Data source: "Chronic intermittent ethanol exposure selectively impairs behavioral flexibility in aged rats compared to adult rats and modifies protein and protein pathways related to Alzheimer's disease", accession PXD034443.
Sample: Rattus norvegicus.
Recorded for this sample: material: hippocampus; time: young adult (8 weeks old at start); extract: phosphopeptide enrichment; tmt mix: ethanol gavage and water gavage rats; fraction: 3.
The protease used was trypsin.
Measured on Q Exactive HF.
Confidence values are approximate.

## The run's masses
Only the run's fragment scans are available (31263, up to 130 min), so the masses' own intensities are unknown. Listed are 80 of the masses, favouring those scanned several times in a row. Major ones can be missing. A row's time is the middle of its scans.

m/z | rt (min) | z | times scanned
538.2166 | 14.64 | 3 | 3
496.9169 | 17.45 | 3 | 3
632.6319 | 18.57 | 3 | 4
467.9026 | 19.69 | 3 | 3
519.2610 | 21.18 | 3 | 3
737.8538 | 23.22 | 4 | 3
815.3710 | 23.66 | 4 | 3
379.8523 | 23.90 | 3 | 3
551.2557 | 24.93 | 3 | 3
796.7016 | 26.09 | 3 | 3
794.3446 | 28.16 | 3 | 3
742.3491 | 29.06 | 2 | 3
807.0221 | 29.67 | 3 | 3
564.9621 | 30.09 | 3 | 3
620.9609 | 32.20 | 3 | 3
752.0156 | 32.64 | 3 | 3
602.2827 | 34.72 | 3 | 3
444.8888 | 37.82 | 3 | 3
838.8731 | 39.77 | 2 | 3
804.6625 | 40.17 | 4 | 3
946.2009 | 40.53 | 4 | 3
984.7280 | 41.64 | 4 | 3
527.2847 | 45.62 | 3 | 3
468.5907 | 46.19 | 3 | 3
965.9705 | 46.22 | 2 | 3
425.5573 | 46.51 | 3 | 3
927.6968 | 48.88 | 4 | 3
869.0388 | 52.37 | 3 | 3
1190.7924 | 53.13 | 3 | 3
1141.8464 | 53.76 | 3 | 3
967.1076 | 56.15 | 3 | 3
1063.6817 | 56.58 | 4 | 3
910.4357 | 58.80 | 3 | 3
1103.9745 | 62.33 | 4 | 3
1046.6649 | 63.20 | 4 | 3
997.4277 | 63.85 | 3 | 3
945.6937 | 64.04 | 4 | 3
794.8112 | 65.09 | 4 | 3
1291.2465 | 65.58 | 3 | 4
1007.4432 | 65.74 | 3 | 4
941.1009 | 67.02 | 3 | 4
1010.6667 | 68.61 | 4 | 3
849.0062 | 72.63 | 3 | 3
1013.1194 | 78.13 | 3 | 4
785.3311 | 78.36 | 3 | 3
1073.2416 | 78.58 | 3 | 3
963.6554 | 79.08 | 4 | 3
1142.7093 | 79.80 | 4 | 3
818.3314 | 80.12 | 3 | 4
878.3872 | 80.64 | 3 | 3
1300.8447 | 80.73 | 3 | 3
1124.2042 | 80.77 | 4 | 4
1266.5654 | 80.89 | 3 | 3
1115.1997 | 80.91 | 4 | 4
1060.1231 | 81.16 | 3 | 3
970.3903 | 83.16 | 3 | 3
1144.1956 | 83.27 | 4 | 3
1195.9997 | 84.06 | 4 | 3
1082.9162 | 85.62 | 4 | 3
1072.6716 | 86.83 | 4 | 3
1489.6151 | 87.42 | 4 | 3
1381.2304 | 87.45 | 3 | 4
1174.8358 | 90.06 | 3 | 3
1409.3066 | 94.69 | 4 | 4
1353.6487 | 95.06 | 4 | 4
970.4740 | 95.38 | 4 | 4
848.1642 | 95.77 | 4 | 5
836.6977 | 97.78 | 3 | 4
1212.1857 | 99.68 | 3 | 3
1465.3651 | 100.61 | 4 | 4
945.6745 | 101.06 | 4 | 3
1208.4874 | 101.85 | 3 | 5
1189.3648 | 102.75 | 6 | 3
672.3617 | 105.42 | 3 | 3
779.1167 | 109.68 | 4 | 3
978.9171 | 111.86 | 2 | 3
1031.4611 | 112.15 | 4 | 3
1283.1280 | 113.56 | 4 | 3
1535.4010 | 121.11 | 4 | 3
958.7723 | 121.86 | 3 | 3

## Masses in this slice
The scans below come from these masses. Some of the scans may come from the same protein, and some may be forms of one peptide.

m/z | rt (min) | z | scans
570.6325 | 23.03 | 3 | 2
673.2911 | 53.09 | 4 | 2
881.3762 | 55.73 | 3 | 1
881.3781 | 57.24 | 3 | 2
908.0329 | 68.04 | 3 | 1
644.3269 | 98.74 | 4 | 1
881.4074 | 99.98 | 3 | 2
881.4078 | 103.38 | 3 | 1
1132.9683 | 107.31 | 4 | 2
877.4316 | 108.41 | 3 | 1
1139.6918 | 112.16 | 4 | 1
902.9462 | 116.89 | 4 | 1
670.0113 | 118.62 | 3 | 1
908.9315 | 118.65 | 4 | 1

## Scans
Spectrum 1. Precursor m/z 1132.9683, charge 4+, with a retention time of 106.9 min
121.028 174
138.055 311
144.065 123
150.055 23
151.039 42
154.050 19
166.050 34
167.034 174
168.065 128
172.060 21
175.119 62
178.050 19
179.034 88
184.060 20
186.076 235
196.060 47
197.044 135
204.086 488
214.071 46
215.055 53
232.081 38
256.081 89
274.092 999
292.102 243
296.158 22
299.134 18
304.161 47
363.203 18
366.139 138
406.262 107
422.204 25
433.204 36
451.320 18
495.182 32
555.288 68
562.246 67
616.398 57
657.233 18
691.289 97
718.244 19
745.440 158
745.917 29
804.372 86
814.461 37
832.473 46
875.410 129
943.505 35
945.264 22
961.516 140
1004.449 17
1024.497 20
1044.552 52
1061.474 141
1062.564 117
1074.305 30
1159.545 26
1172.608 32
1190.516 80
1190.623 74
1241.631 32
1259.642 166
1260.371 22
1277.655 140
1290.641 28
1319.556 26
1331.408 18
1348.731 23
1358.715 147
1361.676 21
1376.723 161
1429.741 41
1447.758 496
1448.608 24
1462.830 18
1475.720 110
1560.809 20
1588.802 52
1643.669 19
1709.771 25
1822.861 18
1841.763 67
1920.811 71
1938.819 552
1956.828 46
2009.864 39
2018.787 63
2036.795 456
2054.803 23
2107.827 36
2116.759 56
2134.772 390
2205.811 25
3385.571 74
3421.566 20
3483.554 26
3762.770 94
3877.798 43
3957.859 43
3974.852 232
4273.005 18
What each peak is: none made
Possible peptides: unidentified

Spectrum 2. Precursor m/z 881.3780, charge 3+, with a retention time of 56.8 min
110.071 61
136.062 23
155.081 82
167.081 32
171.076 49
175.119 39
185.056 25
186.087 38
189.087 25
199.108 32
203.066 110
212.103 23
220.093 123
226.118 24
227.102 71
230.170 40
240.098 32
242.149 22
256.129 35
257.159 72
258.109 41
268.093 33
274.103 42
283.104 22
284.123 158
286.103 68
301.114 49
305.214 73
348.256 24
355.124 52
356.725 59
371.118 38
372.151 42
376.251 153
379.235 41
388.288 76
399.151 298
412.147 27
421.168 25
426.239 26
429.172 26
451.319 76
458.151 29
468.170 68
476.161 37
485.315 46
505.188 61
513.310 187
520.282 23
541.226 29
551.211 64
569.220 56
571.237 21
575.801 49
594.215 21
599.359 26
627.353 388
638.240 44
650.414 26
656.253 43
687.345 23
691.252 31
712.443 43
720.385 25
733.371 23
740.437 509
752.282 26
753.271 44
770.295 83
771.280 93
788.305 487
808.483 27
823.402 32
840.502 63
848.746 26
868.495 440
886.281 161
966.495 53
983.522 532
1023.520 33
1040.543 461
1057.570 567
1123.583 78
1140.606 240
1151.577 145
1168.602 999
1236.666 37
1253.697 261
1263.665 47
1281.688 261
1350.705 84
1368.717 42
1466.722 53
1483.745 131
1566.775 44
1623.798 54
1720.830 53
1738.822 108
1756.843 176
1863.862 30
What each peak is: 110.071 Imm-H, 155.081 internal PG, 171.076 internal TS-H2O, 186.087 internal GQ, 189.087 internal TS, 203.066 y2-NH3, 220.093 y2, 242.149 internal LQ, 257.159 b2^2, 274.103 internal DTG, 284.123 internal PGE, 301.114 internal QDG, 305.214 tag ion, 348.256 a1, 376.251 b1, 399.151 internal DPGE, 426.239 b5-NH3^2, 429.172 internal QDGQ, 485.315 a2, 505.188 y5-H3PO4, 513.310 b2, 575.801 b8-H2O^2, 599.359 a3, 627.353 b3, 691.252 y7-H3PO4, 712.443 a4, 733.371 b11-H2O^2, 740.437 b4, 788.305 y8-H3PO4, 840.502 a5, 868.495 b5, 886.281 y8, 966.495 b6-NH3, 983.522 b6, 1023.520 b7-NH3, 1040.543 b7, 1140.606 a8, 1151.577 b8-NH3, 1168.602 b8, 1253.697 a9, 1263.665 b9-H2O, 1281.688 b9, 1350.705 b10-H2O, 1368.717 b10, 1466.722 b11-NH3, 1483.745 b11, 1566.775 b12-H2O, 1623.798 b13-H2O, 1738.822 b14-H2O, 1756.843 b14
Possible peptides:
1. (tmtpro)-AHNLQDGQISDTGDPGEDS(ph)TSN (75%)
2. (tmtpro)-AHNLQDGQISDTGDPGEDST(ph)SN (25%)

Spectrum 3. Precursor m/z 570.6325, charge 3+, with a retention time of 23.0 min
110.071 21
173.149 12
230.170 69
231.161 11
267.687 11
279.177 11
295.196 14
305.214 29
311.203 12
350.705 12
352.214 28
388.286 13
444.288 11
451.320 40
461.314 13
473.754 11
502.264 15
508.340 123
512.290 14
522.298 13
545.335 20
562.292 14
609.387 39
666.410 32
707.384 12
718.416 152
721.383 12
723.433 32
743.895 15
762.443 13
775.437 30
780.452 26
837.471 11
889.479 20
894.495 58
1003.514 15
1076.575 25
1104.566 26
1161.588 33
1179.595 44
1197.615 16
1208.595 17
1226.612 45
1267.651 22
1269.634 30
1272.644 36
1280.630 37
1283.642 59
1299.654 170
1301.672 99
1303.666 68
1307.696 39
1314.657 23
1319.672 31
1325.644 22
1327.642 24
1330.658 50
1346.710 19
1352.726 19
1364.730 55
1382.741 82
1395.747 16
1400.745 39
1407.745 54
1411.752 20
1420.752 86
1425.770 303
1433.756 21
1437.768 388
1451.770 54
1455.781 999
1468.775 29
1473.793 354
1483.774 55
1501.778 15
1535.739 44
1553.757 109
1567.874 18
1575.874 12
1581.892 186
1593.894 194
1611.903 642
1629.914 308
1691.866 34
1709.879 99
What each peak is: 231.161 b1^2, 305.214 tag ion, 451.320 y1, 461.314 b1, 473.754 b8-H3PO4^2, 502.264 b9-H3PO4^2, 508.340 y2, 545.335 b2-NH3, 609.387 y3, 666.410 y4, 718.416 b4-H3PO4, 723.433 y5, 762.443 y6-H2O, 775.437 b5-H3PO4, 780.452 y6, 837.471 y7, 889.479 b7-H3PO4, 894.495 y8, 1003.514 b9-H3PO4, 1104.566 b10-H3PO4, 1161.588 b11-H3PO4, 1709.879 precursor
Possible peptides:
1. (tmtpro)-RTSS(ph)GGGGGTGK(tmtpro) (50%)
2. (tmtpro)-RTS(ph)SGGGGGTGK(tmtpro) (40%)
3. something else (10%)

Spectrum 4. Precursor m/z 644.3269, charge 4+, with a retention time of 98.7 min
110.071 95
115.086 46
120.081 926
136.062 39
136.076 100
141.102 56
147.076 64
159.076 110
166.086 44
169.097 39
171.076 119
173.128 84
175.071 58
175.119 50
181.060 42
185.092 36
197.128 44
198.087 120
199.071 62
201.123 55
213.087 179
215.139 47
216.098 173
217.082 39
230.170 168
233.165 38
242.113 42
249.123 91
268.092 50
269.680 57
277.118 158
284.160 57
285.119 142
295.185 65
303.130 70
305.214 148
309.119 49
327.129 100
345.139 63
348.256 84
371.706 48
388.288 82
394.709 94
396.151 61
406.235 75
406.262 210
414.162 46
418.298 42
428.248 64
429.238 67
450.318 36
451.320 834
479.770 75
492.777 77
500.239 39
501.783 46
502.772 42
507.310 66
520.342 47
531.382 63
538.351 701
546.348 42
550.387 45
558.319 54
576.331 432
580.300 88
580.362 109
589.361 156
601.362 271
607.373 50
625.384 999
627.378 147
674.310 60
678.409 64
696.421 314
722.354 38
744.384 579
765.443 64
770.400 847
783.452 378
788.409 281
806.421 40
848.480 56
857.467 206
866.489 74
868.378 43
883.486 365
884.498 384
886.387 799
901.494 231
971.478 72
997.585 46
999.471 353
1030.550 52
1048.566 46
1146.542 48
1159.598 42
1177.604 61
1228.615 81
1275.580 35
What each peak is: 120.081 Imm-F, 147.076 internal SS-CO, 159.076 internal SA, 173.128 internal SL-CO, 175.071 internal SS, 185.092 internal PD-CO, 197.128 internal LT-H2O, 198.087 internal SQ-H2O, 199.071 internal ES-H2O, 201.123 internal SL, 213.087 internal PD, 215.139 internal LT, 216.098 internal SQ, 217.082 internal ES, 249.123 internal FE-CO, 269.680 y2^2, 277.118 internal FE, 285.119 internal SQS-H2O, 303.130 internal SQS, 305.214 tag ion, 327.129 internal ESQ-H2O, 345.139 internal ESQ, 406.262 b1, 451.320 y1, 507.310 b2, 520.342 y2-H2O, 538.351 y2, 576.331 b3-H3PO4, 607.373 y3-H2O, 625.384 y3, 674.310 b3, 678.409 y4-H2O, 696.421 y4, 765.443 y5-H2O, 783.452 y5, 788.409 y12^2, 866.489 y6-H2O, 868.378 b5-H2O, 884.498 y6, 886.387 b5, 901.494 b6-H3PO4, 971.478 a6, 997.585 y7, 999.471 b6, 1048.566 b7-H3PO4, 1146.542 b7, 1177.604 b8-H3PO4, 1275.580 b8
Possible peptides:
1. (tmtpro)-TTS(ph)PDLFESQSLTSASSK(tmtpro) (98%)

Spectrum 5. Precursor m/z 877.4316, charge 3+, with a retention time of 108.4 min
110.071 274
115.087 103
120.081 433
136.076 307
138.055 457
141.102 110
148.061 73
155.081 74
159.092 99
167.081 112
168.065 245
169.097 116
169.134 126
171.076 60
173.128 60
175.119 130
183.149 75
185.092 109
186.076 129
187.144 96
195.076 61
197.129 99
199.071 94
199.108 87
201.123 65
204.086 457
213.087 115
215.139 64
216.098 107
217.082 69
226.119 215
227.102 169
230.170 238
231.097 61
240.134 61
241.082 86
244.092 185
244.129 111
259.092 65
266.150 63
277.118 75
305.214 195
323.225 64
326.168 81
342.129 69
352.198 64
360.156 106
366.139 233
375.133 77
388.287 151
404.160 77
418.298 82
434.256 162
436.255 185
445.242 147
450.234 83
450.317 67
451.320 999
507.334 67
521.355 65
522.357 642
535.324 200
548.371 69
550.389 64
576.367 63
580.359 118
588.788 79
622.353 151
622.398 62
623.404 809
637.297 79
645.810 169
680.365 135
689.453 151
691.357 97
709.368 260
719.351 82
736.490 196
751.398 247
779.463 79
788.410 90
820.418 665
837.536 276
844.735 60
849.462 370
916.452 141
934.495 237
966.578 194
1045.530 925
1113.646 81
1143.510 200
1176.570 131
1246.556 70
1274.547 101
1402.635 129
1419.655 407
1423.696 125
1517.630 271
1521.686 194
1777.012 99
What each peak is: 120.081 Imm-F, 187.144 internal TL-CO, 197.129 internal TL-H2O, 199.071 internal SE-H2O, 213.087 internal ET-H2O, 215.139 internal TL, 216.098 internal NE-CO, 217.082 internal SE, 226.119 internal PQ, 231.097 internal ET, 244.092 internal NE, 277.118 internal EF, 305.214 tag ion, 375.133 internal MNE, 436.255 b1, 451.320 y1, 522.357 y2, 535.324 b2, 622.353 b3, 623.404 y3, 736.490 y4, 751.398 b4, 820.418 b5-H3PO4, 837.536 y5, 966.578 y6, 1045.530 b7-H3PO4, 1113.646 y7, 1143.510 b7, 1176.570 b8-H3PO4, 1246.556 a8, 1274.547 b8, 1419.655 b10-H3PO4, 1517.630 b10
Possible peptides:
1. (tmtpro)-MVSES(ph)PQMNEFETLTAK(tmtpro) (99%)

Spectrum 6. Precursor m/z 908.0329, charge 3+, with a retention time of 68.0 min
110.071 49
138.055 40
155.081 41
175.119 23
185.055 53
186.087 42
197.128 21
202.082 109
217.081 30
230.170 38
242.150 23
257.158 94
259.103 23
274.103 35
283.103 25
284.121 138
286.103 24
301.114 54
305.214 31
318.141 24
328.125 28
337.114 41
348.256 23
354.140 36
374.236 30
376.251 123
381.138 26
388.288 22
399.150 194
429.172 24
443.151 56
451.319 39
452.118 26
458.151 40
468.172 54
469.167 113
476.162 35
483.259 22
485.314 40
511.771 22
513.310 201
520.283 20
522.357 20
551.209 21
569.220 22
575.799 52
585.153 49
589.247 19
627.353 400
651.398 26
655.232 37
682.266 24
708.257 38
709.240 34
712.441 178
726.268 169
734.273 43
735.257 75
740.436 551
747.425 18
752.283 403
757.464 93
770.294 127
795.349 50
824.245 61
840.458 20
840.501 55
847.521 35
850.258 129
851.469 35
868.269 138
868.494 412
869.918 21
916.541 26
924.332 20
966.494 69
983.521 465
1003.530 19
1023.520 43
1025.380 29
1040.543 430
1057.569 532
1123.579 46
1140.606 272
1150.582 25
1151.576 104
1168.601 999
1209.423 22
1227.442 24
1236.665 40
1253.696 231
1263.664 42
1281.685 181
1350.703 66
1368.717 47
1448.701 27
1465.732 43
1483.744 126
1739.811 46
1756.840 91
What each peak is: 110.071 Imm-H, 155.081 internal PG, 186.087 internal GQ, 202.082 y2-H3PO4, 217.081 internal DT, 242.150 internal LQ, 257.158 b2^2, 274.103 internal DTG, 284.121 internal PGE, 301.114 internal QDG, 305.214 tag ion, 348.256 a1, 376.251 b1, 399.150 internal DPGE, 429.172 internal QDGQ, 483.259 b6-H2O^2, 485.314 a2, 511.771 b7-H2O^2, 513.310 b2, 575.799 b8-H2O^2, 585.153 y5-H3PO4, 627.353 b3, 712.441 a4, 740.436 b4, 840.501 a5, 851.469 b5-NH3, 868.269 y8-H3PO4, 868.494 b5, 869.918 b14-H2O^2, 966.494 b6-NH3, 983.521 b6, 1023.520 b7-NH3, 1040.543 b7, 1140.606 a8, 1150.582 b8-H2O, 1151.576 b8-NH3, 1168.601 b8, 1253.696 a9, 1263.664 b9-H2O, 1281.685 b9, 1350.703 b10-H2O, 1368.717 b10, 1465.732 b11-H2O, 1483.744 b11, 1739.811 b14-NH3, 1756.840 b14
Possible peptides:
1. (tmtpro)-AHNLQDGQISDTGDPGEDS(ph)TS(ph)N (60%)
2. (tmtpro)-AHNLQDGQISDTGDPGEDST(ph)S(ph)N (20%)
3. (tmtpro)-AHNLQDGQISDTGDPGEDS(ph)T(ph)SN (15%)

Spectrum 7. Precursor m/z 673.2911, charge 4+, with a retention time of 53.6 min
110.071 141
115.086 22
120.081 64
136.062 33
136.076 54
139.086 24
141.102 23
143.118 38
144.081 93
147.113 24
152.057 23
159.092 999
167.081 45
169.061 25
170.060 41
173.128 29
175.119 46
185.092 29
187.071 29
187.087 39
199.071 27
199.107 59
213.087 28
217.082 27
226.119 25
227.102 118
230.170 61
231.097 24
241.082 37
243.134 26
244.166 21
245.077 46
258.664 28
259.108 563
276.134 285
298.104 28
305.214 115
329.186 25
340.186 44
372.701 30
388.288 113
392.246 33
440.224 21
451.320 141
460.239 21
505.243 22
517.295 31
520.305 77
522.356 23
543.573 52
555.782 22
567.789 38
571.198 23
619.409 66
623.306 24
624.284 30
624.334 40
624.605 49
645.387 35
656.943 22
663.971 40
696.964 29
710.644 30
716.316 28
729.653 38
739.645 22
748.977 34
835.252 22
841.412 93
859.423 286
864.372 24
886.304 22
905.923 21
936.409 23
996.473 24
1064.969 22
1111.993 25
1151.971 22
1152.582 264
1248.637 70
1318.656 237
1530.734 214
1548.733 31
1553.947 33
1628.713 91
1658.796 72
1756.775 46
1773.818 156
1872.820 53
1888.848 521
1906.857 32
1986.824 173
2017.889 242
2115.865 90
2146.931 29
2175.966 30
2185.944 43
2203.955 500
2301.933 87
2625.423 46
What each peak is: 110.071 Imm-H, 159.092 Imm-W, 169.061 internal EG-H2O, 185.092 internal PD-CO, 187.071 internal EG, 213.087 internal PD, 217.082 internal DE-CO, 245.077 internal DE, 276.134 y2, 305.214 tag ion, 329.186 b3^2, 372.701 b4^2, 392.246 b1, 520.305 b2, 543.573 b11^3, 567.789 b7-H2O^2, 571.198 internal PDQDD, 624.605 b13^3, 748.977 b16^3, 841.412 b5-H2O, 859.423 b5, 936.409 b13^2, 996.473 b6, 1152.582 b7, 1318.656 b9-H3PO4, 1530.734 b11-H3PO4, 1628.713 b11, 1658.796 b12-H3PO4, 1756.775 b12, 1773.818 b13-H3PO4, 1888.848 b14-H3PO4, 1986.824 b14, 2017.889 b15-H3PO4, 2115.865 b15, 2146.931 b16-H3PO4, 2203.955 b17-H3PO4, 2301.933 b17
Possible peptides:
1. (tmtpro)-SQHSN(deam)HRPS(ph)PDQDDEEGIWA (60%)
2. something else (40%)

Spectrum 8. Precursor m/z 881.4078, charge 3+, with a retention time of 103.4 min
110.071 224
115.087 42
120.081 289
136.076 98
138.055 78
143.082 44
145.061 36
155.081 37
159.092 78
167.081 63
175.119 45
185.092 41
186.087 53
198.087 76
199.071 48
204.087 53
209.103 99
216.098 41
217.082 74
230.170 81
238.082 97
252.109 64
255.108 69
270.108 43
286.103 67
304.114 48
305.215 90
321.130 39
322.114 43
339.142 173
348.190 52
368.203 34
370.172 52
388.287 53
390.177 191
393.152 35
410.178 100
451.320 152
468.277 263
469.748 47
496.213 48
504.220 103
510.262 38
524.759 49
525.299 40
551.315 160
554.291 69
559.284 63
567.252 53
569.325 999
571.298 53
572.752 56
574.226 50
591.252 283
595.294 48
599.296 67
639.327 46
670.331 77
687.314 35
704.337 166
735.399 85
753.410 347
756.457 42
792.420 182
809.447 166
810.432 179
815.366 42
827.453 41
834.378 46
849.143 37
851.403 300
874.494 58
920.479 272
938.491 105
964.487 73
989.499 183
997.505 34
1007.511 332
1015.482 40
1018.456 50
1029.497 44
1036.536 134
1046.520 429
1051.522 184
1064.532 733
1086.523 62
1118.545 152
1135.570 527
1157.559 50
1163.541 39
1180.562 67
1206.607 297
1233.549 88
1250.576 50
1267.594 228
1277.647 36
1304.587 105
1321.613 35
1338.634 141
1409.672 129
What each peak is: 110.071 Imm-H, 115.087 internal AA-CO, 120.081 Imm-F, 136.076 Imm-Y, 143.082 internal AA, 145.061 internal SG, 167.081 internal PS-H2O, 185.092 internal PS, 186.087 internal GQ, 199.071 internal SE-H2O, 209.103 internal HA, 217.082 internal SE, 252.109 internal NH, 286.103 internal SES-H2O, 304.114 internal SES, 305.215 tag ion, 321.130 internal SNH-H2O, 339.142 internal SNH, 348.190 internal SLF, 370.172 internal PSGQ, 390.177 y3, 410.178 internal SNHA, 468.277 b1, 504.220 y4, 551.315 b2-H2O, 569.325 b2, 574.226 y5-NH3, 591.252 y5, 687.314 y6-NH3, 704.337 y6, 735.399 b4-H2O, 753.410 b4, 792.420 b5-H2O, 810.432 b5, 834.378 y7-NH3, 851.403 y7, 920.479 b6-H2O, 938.491 b6, 964.487 y8, 1007.511 b7-H3PO4, 1051.522 y9, 1064.532 b8-H3PO4, 1135.570 b9-H3PO4, 1163.541 y10-NH3, 1180.562 y10, 1206.607 b10-H3PO4, 1233.549 b9, 1250.576 y11-NH3, 1267.594 y11, 1277.647 b11-H3PO4, 1304.587 b10, 1321.613 y12-NH3, 1338.634 y12, 1409.672 y13
Possible peptides:
1. (tmtpro)-YTPSGQS(ph)GAAASESLFISNHAY (99%)

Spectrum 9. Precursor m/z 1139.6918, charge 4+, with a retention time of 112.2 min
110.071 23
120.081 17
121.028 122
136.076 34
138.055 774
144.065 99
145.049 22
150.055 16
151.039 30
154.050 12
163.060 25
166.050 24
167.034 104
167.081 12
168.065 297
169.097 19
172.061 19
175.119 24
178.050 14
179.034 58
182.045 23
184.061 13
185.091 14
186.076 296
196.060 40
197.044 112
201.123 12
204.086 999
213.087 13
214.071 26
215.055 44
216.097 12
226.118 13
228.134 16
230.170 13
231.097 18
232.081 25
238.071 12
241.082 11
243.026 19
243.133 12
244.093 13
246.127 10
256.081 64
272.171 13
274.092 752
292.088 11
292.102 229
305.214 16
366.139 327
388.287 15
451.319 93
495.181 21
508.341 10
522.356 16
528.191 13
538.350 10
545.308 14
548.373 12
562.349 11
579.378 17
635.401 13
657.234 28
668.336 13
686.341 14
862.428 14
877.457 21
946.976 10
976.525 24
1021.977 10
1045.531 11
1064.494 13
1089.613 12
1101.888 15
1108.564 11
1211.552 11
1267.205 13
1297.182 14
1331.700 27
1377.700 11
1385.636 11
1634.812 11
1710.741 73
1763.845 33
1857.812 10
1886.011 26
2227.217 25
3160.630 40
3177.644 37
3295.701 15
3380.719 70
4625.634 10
What each peak is: none made
Possible peptides: no confident match

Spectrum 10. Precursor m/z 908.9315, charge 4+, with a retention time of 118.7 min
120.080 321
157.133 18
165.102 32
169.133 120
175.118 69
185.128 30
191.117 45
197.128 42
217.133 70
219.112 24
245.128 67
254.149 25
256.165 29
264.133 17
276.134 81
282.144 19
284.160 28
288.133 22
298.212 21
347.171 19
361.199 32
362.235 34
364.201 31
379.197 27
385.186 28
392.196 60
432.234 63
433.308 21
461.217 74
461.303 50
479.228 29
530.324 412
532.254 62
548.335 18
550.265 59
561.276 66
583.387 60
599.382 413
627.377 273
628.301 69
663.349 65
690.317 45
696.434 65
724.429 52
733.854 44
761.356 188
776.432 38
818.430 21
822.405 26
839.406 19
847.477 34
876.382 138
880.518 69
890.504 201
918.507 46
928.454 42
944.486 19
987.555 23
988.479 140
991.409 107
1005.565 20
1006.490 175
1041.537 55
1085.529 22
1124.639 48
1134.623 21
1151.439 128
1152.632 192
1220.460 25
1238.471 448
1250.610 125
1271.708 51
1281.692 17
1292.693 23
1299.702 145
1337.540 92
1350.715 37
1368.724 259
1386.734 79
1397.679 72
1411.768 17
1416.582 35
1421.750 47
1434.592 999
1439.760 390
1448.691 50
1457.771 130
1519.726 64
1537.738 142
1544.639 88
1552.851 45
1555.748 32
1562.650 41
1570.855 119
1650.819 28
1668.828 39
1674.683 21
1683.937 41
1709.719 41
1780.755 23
What each peak is: 120.080 Imm-F, 157.133 internal AI-CO, 169.133 internal PV-CO, 175.118 y1, 185.128 internal AI, 191.117 internal AF-CO, 197.128 internal PV, 217.133 internal PF-CO, 219.112 internal AF, 245.128 internal PF, 256.165 internal LAA, 264.133 internal PPS-H2O, 276.134 internal FQ, 282.144 internal PPS, 284.160 internal PVS, 298.212 internal AIL, 347.171 internal AFQ, 361.199 y2, 362.235 b1, 379.197 internal PPPS, 392.196 internal PFF, 432.234 y3, 433.308 a2, 461.303 b2, 479.228 internal SPFF, 530.324 b3-H3PO4, 550.265 internal PFFSA, 561.276 y4, 627.377 b4-H3PO4, 628.301 b3, 663.349 internal PFFSAI, 690.317 y5, 724.429 b5-H3PO4, 761.356 y6, 822.405 b5, 876.382 y7, 988.479 b7-H2O, 991.409 y8, 1005.565 b8-H3PO4, 1006.490 b7, 1085.529 b8-H2O, 1151.439 y9, 1152.632 b9-H3PO4, 1220.460 y10-H2O, 1238.471 y10, 1250.610 b9, 1299.702 b10-H3PO4, 1337.540 y11, 1386.734 b11-H3PO4, 1397.679 b10, 1416.582 y12-H2O, 1434.592 y12, 1457.771 b12-H3PO4, 1537.738 b12-H2O, 1544.639 y13-H2O, 1555.748 b12, 1562.650 y13, 1570.855 b13-H3PO4, 1650.819 b13-H2O, 1668.828 b13, 1683.937 b14-H3PO4, 1709.719 y14, 1780.755 y15
Possible peptides:
1. (tmtpro)-GVS(ph)PPPSPFFSAILAAFQPVSC(cam)DDAEEAWR (99%)

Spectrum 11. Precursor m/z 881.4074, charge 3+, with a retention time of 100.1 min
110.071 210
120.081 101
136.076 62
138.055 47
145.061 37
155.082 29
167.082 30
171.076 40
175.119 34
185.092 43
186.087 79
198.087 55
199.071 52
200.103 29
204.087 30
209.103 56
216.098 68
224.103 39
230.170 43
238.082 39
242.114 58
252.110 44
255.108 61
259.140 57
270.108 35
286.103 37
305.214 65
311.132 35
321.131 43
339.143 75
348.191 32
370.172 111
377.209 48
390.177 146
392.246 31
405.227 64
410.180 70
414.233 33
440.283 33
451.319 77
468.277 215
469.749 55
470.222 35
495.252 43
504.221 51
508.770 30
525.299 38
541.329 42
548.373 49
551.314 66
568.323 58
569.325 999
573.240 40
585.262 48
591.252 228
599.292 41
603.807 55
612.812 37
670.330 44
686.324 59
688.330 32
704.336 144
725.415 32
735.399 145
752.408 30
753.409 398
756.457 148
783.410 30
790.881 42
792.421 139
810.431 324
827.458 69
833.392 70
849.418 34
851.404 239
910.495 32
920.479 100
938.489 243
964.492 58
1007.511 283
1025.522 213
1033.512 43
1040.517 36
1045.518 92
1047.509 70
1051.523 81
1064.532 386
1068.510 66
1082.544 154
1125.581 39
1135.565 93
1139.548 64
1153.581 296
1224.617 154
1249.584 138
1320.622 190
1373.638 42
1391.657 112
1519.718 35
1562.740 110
Same precursor as scan 8, but 3 min earlier. A modification may sit on another residue here, which would move the fragments between the two sites. Recurring here: scan 8's b6, y3, y4, y5, y6, y7, y8 and y9.
What each peak is: 110.071 Imm-H, 120.081 Imm-F, 136.076 Imm-Y, 145.061 internal SG, 167.082 internal PS-H2O, 185.092 internal PS, 186.087 internal GQ, 198.087 internal QS-H2O, 200.103 internal GAA, 209.103 internal HA, 216.098 internal QS, 224.103 internal PSG-H2O, 242.114 internal PSG, 252.110 internal NH, 305.214 tag ion, 321.131 internal SNH-H2O, 339.143 internal SNH, 348.191 internal SLF, 370.172 internal PSGQ, 390.177 y3, 410.180 internal SNHA, 440.283 a1, 468.277 b1, 504.221 y4, 541.329 a2, 551.314 b2-H2O, 569.325 b2, 573.240 y5-H2O, 591.252 y5, 686.324 y6-H2O, 704.336 y6, 725.415 a4, 735.399 b4-H2O, 753.409 b4, 792.421 b5-H2O, 810.431 b5, 833.392 y7-H2O, 851.404 y7, 910.495 a6, 920.479 b6-H2O, 938.489 b6, 964.492 y8, 1007.511 b7-H2O, 1025.522 b7, 1033.512 y9-H2O, 1051.523 y9, 1064.532 b8-H2O, 1082.544 b8, 1125.581 a9, 1135.565 b9-H2O, 1153.581 b9, 1224.617 b10, 1249.584 y11-H3PO4, 1320.622 y12-H3PO4, 1391.657 y13-H3PO4, 1519.718 y15-H3PO4
Possible peptides:
1. (tmtpro)-YTPSGQSGAAAS(ph)ESLFISNHAY (75%)
2. (tmtpro)-YTPSGQSGAAASES(ph)LFISNHAY (20%)

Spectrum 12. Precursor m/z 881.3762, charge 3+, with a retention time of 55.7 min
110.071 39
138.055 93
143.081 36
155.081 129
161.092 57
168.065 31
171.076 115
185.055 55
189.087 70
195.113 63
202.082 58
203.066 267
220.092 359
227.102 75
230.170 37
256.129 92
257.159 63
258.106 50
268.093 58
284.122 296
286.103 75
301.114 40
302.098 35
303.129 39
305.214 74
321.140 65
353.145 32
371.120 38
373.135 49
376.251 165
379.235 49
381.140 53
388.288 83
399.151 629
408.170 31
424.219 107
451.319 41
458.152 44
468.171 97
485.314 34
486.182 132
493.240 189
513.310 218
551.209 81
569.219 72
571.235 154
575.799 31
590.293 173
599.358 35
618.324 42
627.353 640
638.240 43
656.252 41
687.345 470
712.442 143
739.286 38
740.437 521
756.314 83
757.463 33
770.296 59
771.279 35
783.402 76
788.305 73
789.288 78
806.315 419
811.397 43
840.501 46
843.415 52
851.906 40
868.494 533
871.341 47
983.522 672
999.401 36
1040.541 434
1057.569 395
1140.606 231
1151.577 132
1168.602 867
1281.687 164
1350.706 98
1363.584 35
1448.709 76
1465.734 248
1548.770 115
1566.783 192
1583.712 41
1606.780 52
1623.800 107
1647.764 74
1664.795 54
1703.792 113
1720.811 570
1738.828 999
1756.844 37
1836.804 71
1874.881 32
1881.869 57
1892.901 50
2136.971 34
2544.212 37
What each peak is: 110.071 Imm-H, 155.081 internal PG, 161.092 internal ST-CO, 171.076 internal ST-H2O, 189.087 internal ST, 202.082 y2-H2O, 203.066 y2-NH3, 220.092 y2, 257.159 b2^2, 284.122 internal PGE, 301.114 internal QDG, 302.098 internal GED, 303.129 y3-H2O, 305.214 tag ion, 321.140 y3, 376.251 b1, 399.151 internal DPGE, 408.170 y4, 485.314 a2, 486.182 internal PGEDS, 513.310 b2, 575.799 b8-H2O^2, 599.358 a3, 627.353 b3, 712.442 a4, 740.437 b4, 788.305 y8-H2O, 789.288 y8-NH3, 806.315 y8, 840.501 a5, 868.494 b5, 983.522 b6, 1040.541 b7, 1140.606 a8, 1151.577 b8-NH3, 1168.602 b8, 1281.687 b9, 1350.706 b10-H3PO4, 1465.734 b11-H3PO4, 1566.783 b12-H3PO4, 1623.800 b13-H3PO4, 1738.828 b14-H3PO4, 1836.804 b14, 1892.901 b16-H3PO4, 2136.971 b18-H3PO4
Possible peptides:
1. (tmtpro)-AHNLQDGQIS(ph)DTGDPGEDSTSN (75%)
2. (tmtpro)-AHNLQDGQISDT(ph)GDPGEDSTSN (25%)

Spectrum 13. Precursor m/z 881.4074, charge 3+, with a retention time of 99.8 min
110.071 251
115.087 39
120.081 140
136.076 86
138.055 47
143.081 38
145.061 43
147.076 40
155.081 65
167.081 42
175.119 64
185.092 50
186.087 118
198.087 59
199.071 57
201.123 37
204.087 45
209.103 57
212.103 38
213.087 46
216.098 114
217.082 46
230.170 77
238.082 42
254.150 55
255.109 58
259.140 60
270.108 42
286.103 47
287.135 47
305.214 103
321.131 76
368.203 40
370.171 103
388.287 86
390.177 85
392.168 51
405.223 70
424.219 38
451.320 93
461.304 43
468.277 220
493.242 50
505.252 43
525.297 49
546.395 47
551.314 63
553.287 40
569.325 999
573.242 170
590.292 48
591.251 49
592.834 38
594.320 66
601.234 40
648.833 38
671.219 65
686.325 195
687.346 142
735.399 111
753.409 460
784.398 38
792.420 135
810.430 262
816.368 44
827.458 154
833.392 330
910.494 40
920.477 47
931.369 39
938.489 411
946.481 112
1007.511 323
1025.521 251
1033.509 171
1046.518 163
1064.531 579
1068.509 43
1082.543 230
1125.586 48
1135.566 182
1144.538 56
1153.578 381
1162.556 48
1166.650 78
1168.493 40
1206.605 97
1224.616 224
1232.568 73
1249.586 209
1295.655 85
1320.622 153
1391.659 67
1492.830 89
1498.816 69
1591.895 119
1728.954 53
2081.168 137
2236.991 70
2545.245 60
The same precursor as scan 8, but 4 min earlier. A modification may sit on another residue here, which would move the fragments between the two sites. Recurring here: that scan's b1, b2, b4, b5, b6 and y3.
What each peak is: 110.071 Imm-H, 115.087 internal AA-CO, 120.081 Imm-F, 136.076 Imm-Y, 143.081 internal AA, 145.061 internal SG, 167.081 internal PS-H2O, 185.092 internal PS, 186.087 internal GQ, 198.087 internal QS-H2O, 199.071 internal SE-H2O, 201.123 internal SL, 209.103 internal HA, 216.098 internal QS, 217.082 internal SE, 287.135 internal SGAA, 305.214 tag ion, 370.171 internal PSGQ, 390.177 y3, 468.277 b1, 551.314 b2-H2O, 569.325 b2, 573.242 y5-H3PO4, 671.219 y5, 686.325 y6-H3PO4, 735.399 b4-H2O, 753.409 b4, 792.420 b5-H2O, 810.430 b5, 833.392 y7-H3PO4, 910.494 a6, 920.477 b6-H2O, 931.369 y7, 938.489 b6, 946.481 y8-H3PO4, 1007.511 b7-H2O, 1025.521 b7, 1033.509 y9-H3PO4, 1064.531 b8-H2O, 1082.543 b8, 1125.586 a9, 1135.566 b9-H2O, 1153.578 b9, 1162.556 y10-H3PO4, 1206.605 b10-H2O, 1224.616 b10, 1249.586 y11-H3PO4, 1295.655 b11, 1320.622 y12-H3PO4, 1391.659 y13-H3PO4
Possible peptides:
1. (tmtpro)-YTPSGQSGAAASESLFIS(ph)NHAY (99%)

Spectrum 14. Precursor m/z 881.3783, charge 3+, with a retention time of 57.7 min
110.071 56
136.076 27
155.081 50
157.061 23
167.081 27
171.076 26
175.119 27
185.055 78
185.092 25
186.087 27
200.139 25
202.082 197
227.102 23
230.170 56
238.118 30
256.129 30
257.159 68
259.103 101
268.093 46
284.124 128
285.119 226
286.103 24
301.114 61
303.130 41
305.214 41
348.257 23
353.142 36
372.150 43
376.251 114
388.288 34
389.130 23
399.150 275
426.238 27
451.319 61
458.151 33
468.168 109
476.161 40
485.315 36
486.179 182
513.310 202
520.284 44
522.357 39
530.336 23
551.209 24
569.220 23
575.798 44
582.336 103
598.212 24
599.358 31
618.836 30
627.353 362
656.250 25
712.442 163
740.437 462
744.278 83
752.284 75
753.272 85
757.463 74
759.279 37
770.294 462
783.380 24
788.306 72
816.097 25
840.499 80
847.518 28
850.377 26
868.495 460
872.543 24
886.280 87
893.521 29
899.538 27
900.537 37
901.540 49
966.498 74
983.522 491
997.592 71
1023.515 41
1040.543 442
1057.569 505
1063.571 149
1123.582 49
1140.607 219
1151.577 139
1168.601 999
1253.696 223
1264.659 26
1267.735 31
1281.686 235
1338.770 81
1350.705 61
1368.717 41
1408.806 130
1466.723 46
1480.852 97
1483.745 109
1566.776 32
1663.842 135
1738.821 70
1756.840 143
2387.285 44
What each peak is: 110.071 Imm-H, 155.081 internal PG, 186.087 internal GQ, 202.082 y2-H3PO4, 257.159 b2^2, 284.124 internal PGE, 301.114 internal QDG, 303.130 y3-H3PO4, 305.214 tag ion, 348.257 a1, 376.251 b1, 389.130 internal DTGD, 399.150 internal DPGE, 426.238 b5-NH3^2, 485.315 a2, 486.179 internal PGEDS, 513.310 b2, 575.798 b8-H2O^2, 599.358 a3, 627.353 b3, 712.442 a4, 740.437 b4, 788.306 y8-H3PO4, 840.499 a5, 868.495 b5, 886.280 y8, 966.498 b6-NH3, 983.522 b6, 1023.515 b7-NH3, 1040.543 b7, 1140.607 a8, 1151.577 b8-NH3, 1168.601 b8, 1253.696 a9, 1264.659 b9-NH3, 1281.686 b9, 1350.705 b10-H2O, 1368.717 b10, 1466.723 b11-NH3, 1483.745 b11, 1566.776 b12-H2O, 1738.821 b14-H2O, 1756.840 b14
Possible peptides:
1. (tmtpro)-AHNLQDGQISDTGDPGEDSTS(ph)N (90%)
2. (tmtpro)-AHNLQDGQISDTGDPGEDS(ph)TSN (5%)

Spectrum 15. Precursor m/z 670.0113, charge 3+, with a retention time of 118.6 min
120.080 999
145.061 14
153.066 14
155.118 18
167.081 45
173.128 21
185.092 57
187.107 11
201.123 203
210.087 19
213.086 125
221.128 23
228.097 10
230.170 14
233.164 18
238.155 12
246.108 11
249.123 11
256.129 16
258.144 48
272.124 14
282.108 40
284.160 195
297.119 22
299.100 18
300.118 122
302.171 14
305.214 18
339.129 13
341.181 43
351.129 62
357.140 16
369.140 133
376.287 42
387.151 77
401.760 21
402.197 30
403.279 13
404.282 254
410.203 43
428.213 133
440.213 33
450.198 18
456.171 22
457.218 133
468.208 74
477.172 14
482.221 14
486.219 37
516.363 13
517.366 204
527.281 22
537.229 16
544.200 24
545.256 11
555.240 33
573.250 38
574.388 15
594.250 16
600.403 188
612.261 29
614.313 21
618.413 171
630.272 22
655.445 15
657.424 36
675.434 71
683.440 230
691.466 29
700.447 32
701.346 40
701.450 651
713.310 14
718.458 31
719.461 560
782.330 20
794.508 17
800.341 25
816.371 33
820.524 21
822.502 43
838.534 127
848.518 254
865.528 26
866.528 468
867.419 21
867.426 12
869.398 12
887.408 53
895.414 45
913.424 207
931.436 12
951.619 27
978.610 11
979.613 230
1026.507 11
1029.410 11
What each peak is: 120.080 Imm-F, 145.061 internal SG, 185.092 internal PD-CO, 187.107 internal SV, 201.123 y2-H3PO4, 213.086 internal PD, 221.128 internal TF-CO, 228.097 internal SGT-H2O, 246.108 internal SGT, 249.123 internal TF, 282.108 internal PDS-H2O, 299.100 y2, 300.118 internal PDS, 302.171 y3-H3PO4, 305.214 tag ion, 376.287 a1, 387.151 internal PDSS, 404.282 b1, 486.219 internal PDSSV, 517.366 b2, 544.200 y5, 573.250 internal PDSSVS, 600.403 b3-H2O, 618.413 b3, 691.466 a4, 701.450 b4-H2O, 719.461 b4, 838.534 a5, 848.518 b5-H2O, 866.528 b5, 931.436 y10-H3PO4, 951.619 a6, 979.613 b6, 1029.410 y10
Possible peptides:
1. (tmtpro)-VLTTFLPDSSVSGTS(ph)L (90%)

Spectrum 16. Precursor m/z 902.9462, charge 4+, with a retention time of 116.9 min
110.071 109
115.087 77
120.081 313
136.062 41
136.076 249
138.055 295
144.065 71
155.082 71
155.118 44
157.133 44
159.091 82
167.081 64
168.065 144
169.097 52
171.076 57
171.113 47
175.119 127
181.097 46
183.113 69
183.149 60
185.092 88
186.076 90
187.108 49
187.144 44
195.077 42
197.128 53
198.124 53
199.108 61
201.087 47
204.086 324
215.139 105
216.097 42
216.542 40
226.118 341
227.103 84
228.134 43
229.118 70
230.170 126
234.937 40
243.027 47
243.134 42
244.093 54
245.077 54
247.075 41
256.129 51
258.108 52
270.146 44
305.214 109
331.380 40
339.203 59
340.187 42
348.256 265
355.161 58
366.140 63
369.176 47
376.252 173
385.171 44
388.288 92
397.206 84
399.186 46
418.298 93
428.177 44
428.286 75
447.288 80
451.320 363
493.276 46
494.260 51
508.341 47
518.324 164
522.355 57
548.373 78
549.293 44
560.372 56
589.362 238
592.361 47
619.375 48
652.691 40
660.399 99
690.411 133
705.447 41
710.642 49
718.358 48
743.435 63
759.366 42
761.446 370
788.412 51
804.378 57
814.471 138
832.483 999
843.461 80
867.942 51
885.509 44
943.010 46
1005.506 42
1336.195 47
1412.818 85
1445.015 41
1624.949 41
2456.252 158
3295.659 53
What each peak is: none made
Possible peptides: not identified

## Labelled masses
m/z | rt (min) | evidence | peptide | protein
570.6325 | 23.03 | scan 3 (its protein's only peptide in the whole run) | (tmtpro)-RTSS(ph)GGGGGTGK(tmtpro) (site uncertain) | Erc2 (rests on one peptide)
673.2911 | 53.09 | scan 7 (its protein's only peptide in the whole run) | (tmtpro)-SQHSN(deam)HRPS(ph)PDQDDEEGIWA (uncertain) | Erc2, if the peptide is right (rests on one peptide)
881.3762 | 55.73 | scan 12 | (tmtpro)-AHNLQDGQIS(ph)DTGDPGEDSTSN (site uncertain) | Kif21a
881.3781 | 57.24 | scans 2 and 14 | (tmtpro)-AHNLQDGQISDTGDPGEDSTS(ph)N (site uncertain) | Kif21a
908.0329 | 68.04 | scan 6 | (tmtpro)-AHNLQDGQISDTGDPGEDS(ph)TS(ph)N (site uncertain) | Kif21a
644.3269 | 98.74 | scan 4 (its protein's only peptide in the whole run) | (tmtpro)-TTS(ph)PDLFESQSLTSASSK(tmtpro) | Epn2 (rests on one peptide)
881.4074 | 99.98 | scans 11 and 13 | (tmtpro)-YTPSGQSGAAASESLFIS(ph)NHAY | Aldoa
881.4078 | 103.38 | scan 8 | (tmtpro)-YTPSGQS(ph)GAAASESLFISNHAY | Aldoa
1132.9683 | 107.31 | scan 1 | unknown | -
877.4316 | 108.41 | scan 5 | (tmtpro)-MVSES(ph)PQMNEFETLTAK(tmtpro) | Kif21a
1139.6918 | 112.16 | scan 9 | unknown | -
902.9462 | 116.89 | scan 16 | unknown | -
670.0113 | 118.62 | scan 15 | (tmtpro)-VLTTFLPDSSVSGTS(ph)L | Fry
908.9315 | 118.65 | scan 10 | (tmtpro)-GVS(ph)PPPSPFFSAILAAFQPVSC(cam)DDAEEAWR | Fry

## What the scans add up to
- Scans 2, 5, 6, 12 and 14: 2 peptides of Kinesin-like protein KIF21A (Kif21a, D3ZCG2). These scans cover residues 253-269 and 1651-1672 of its 1672 residues.
- Scans 10 and 15: 2 peptides of Furry-like protein (Fry, C0IXW6). These scans cover residues 2654-2683 and 2996-3011 of its 3011 residues.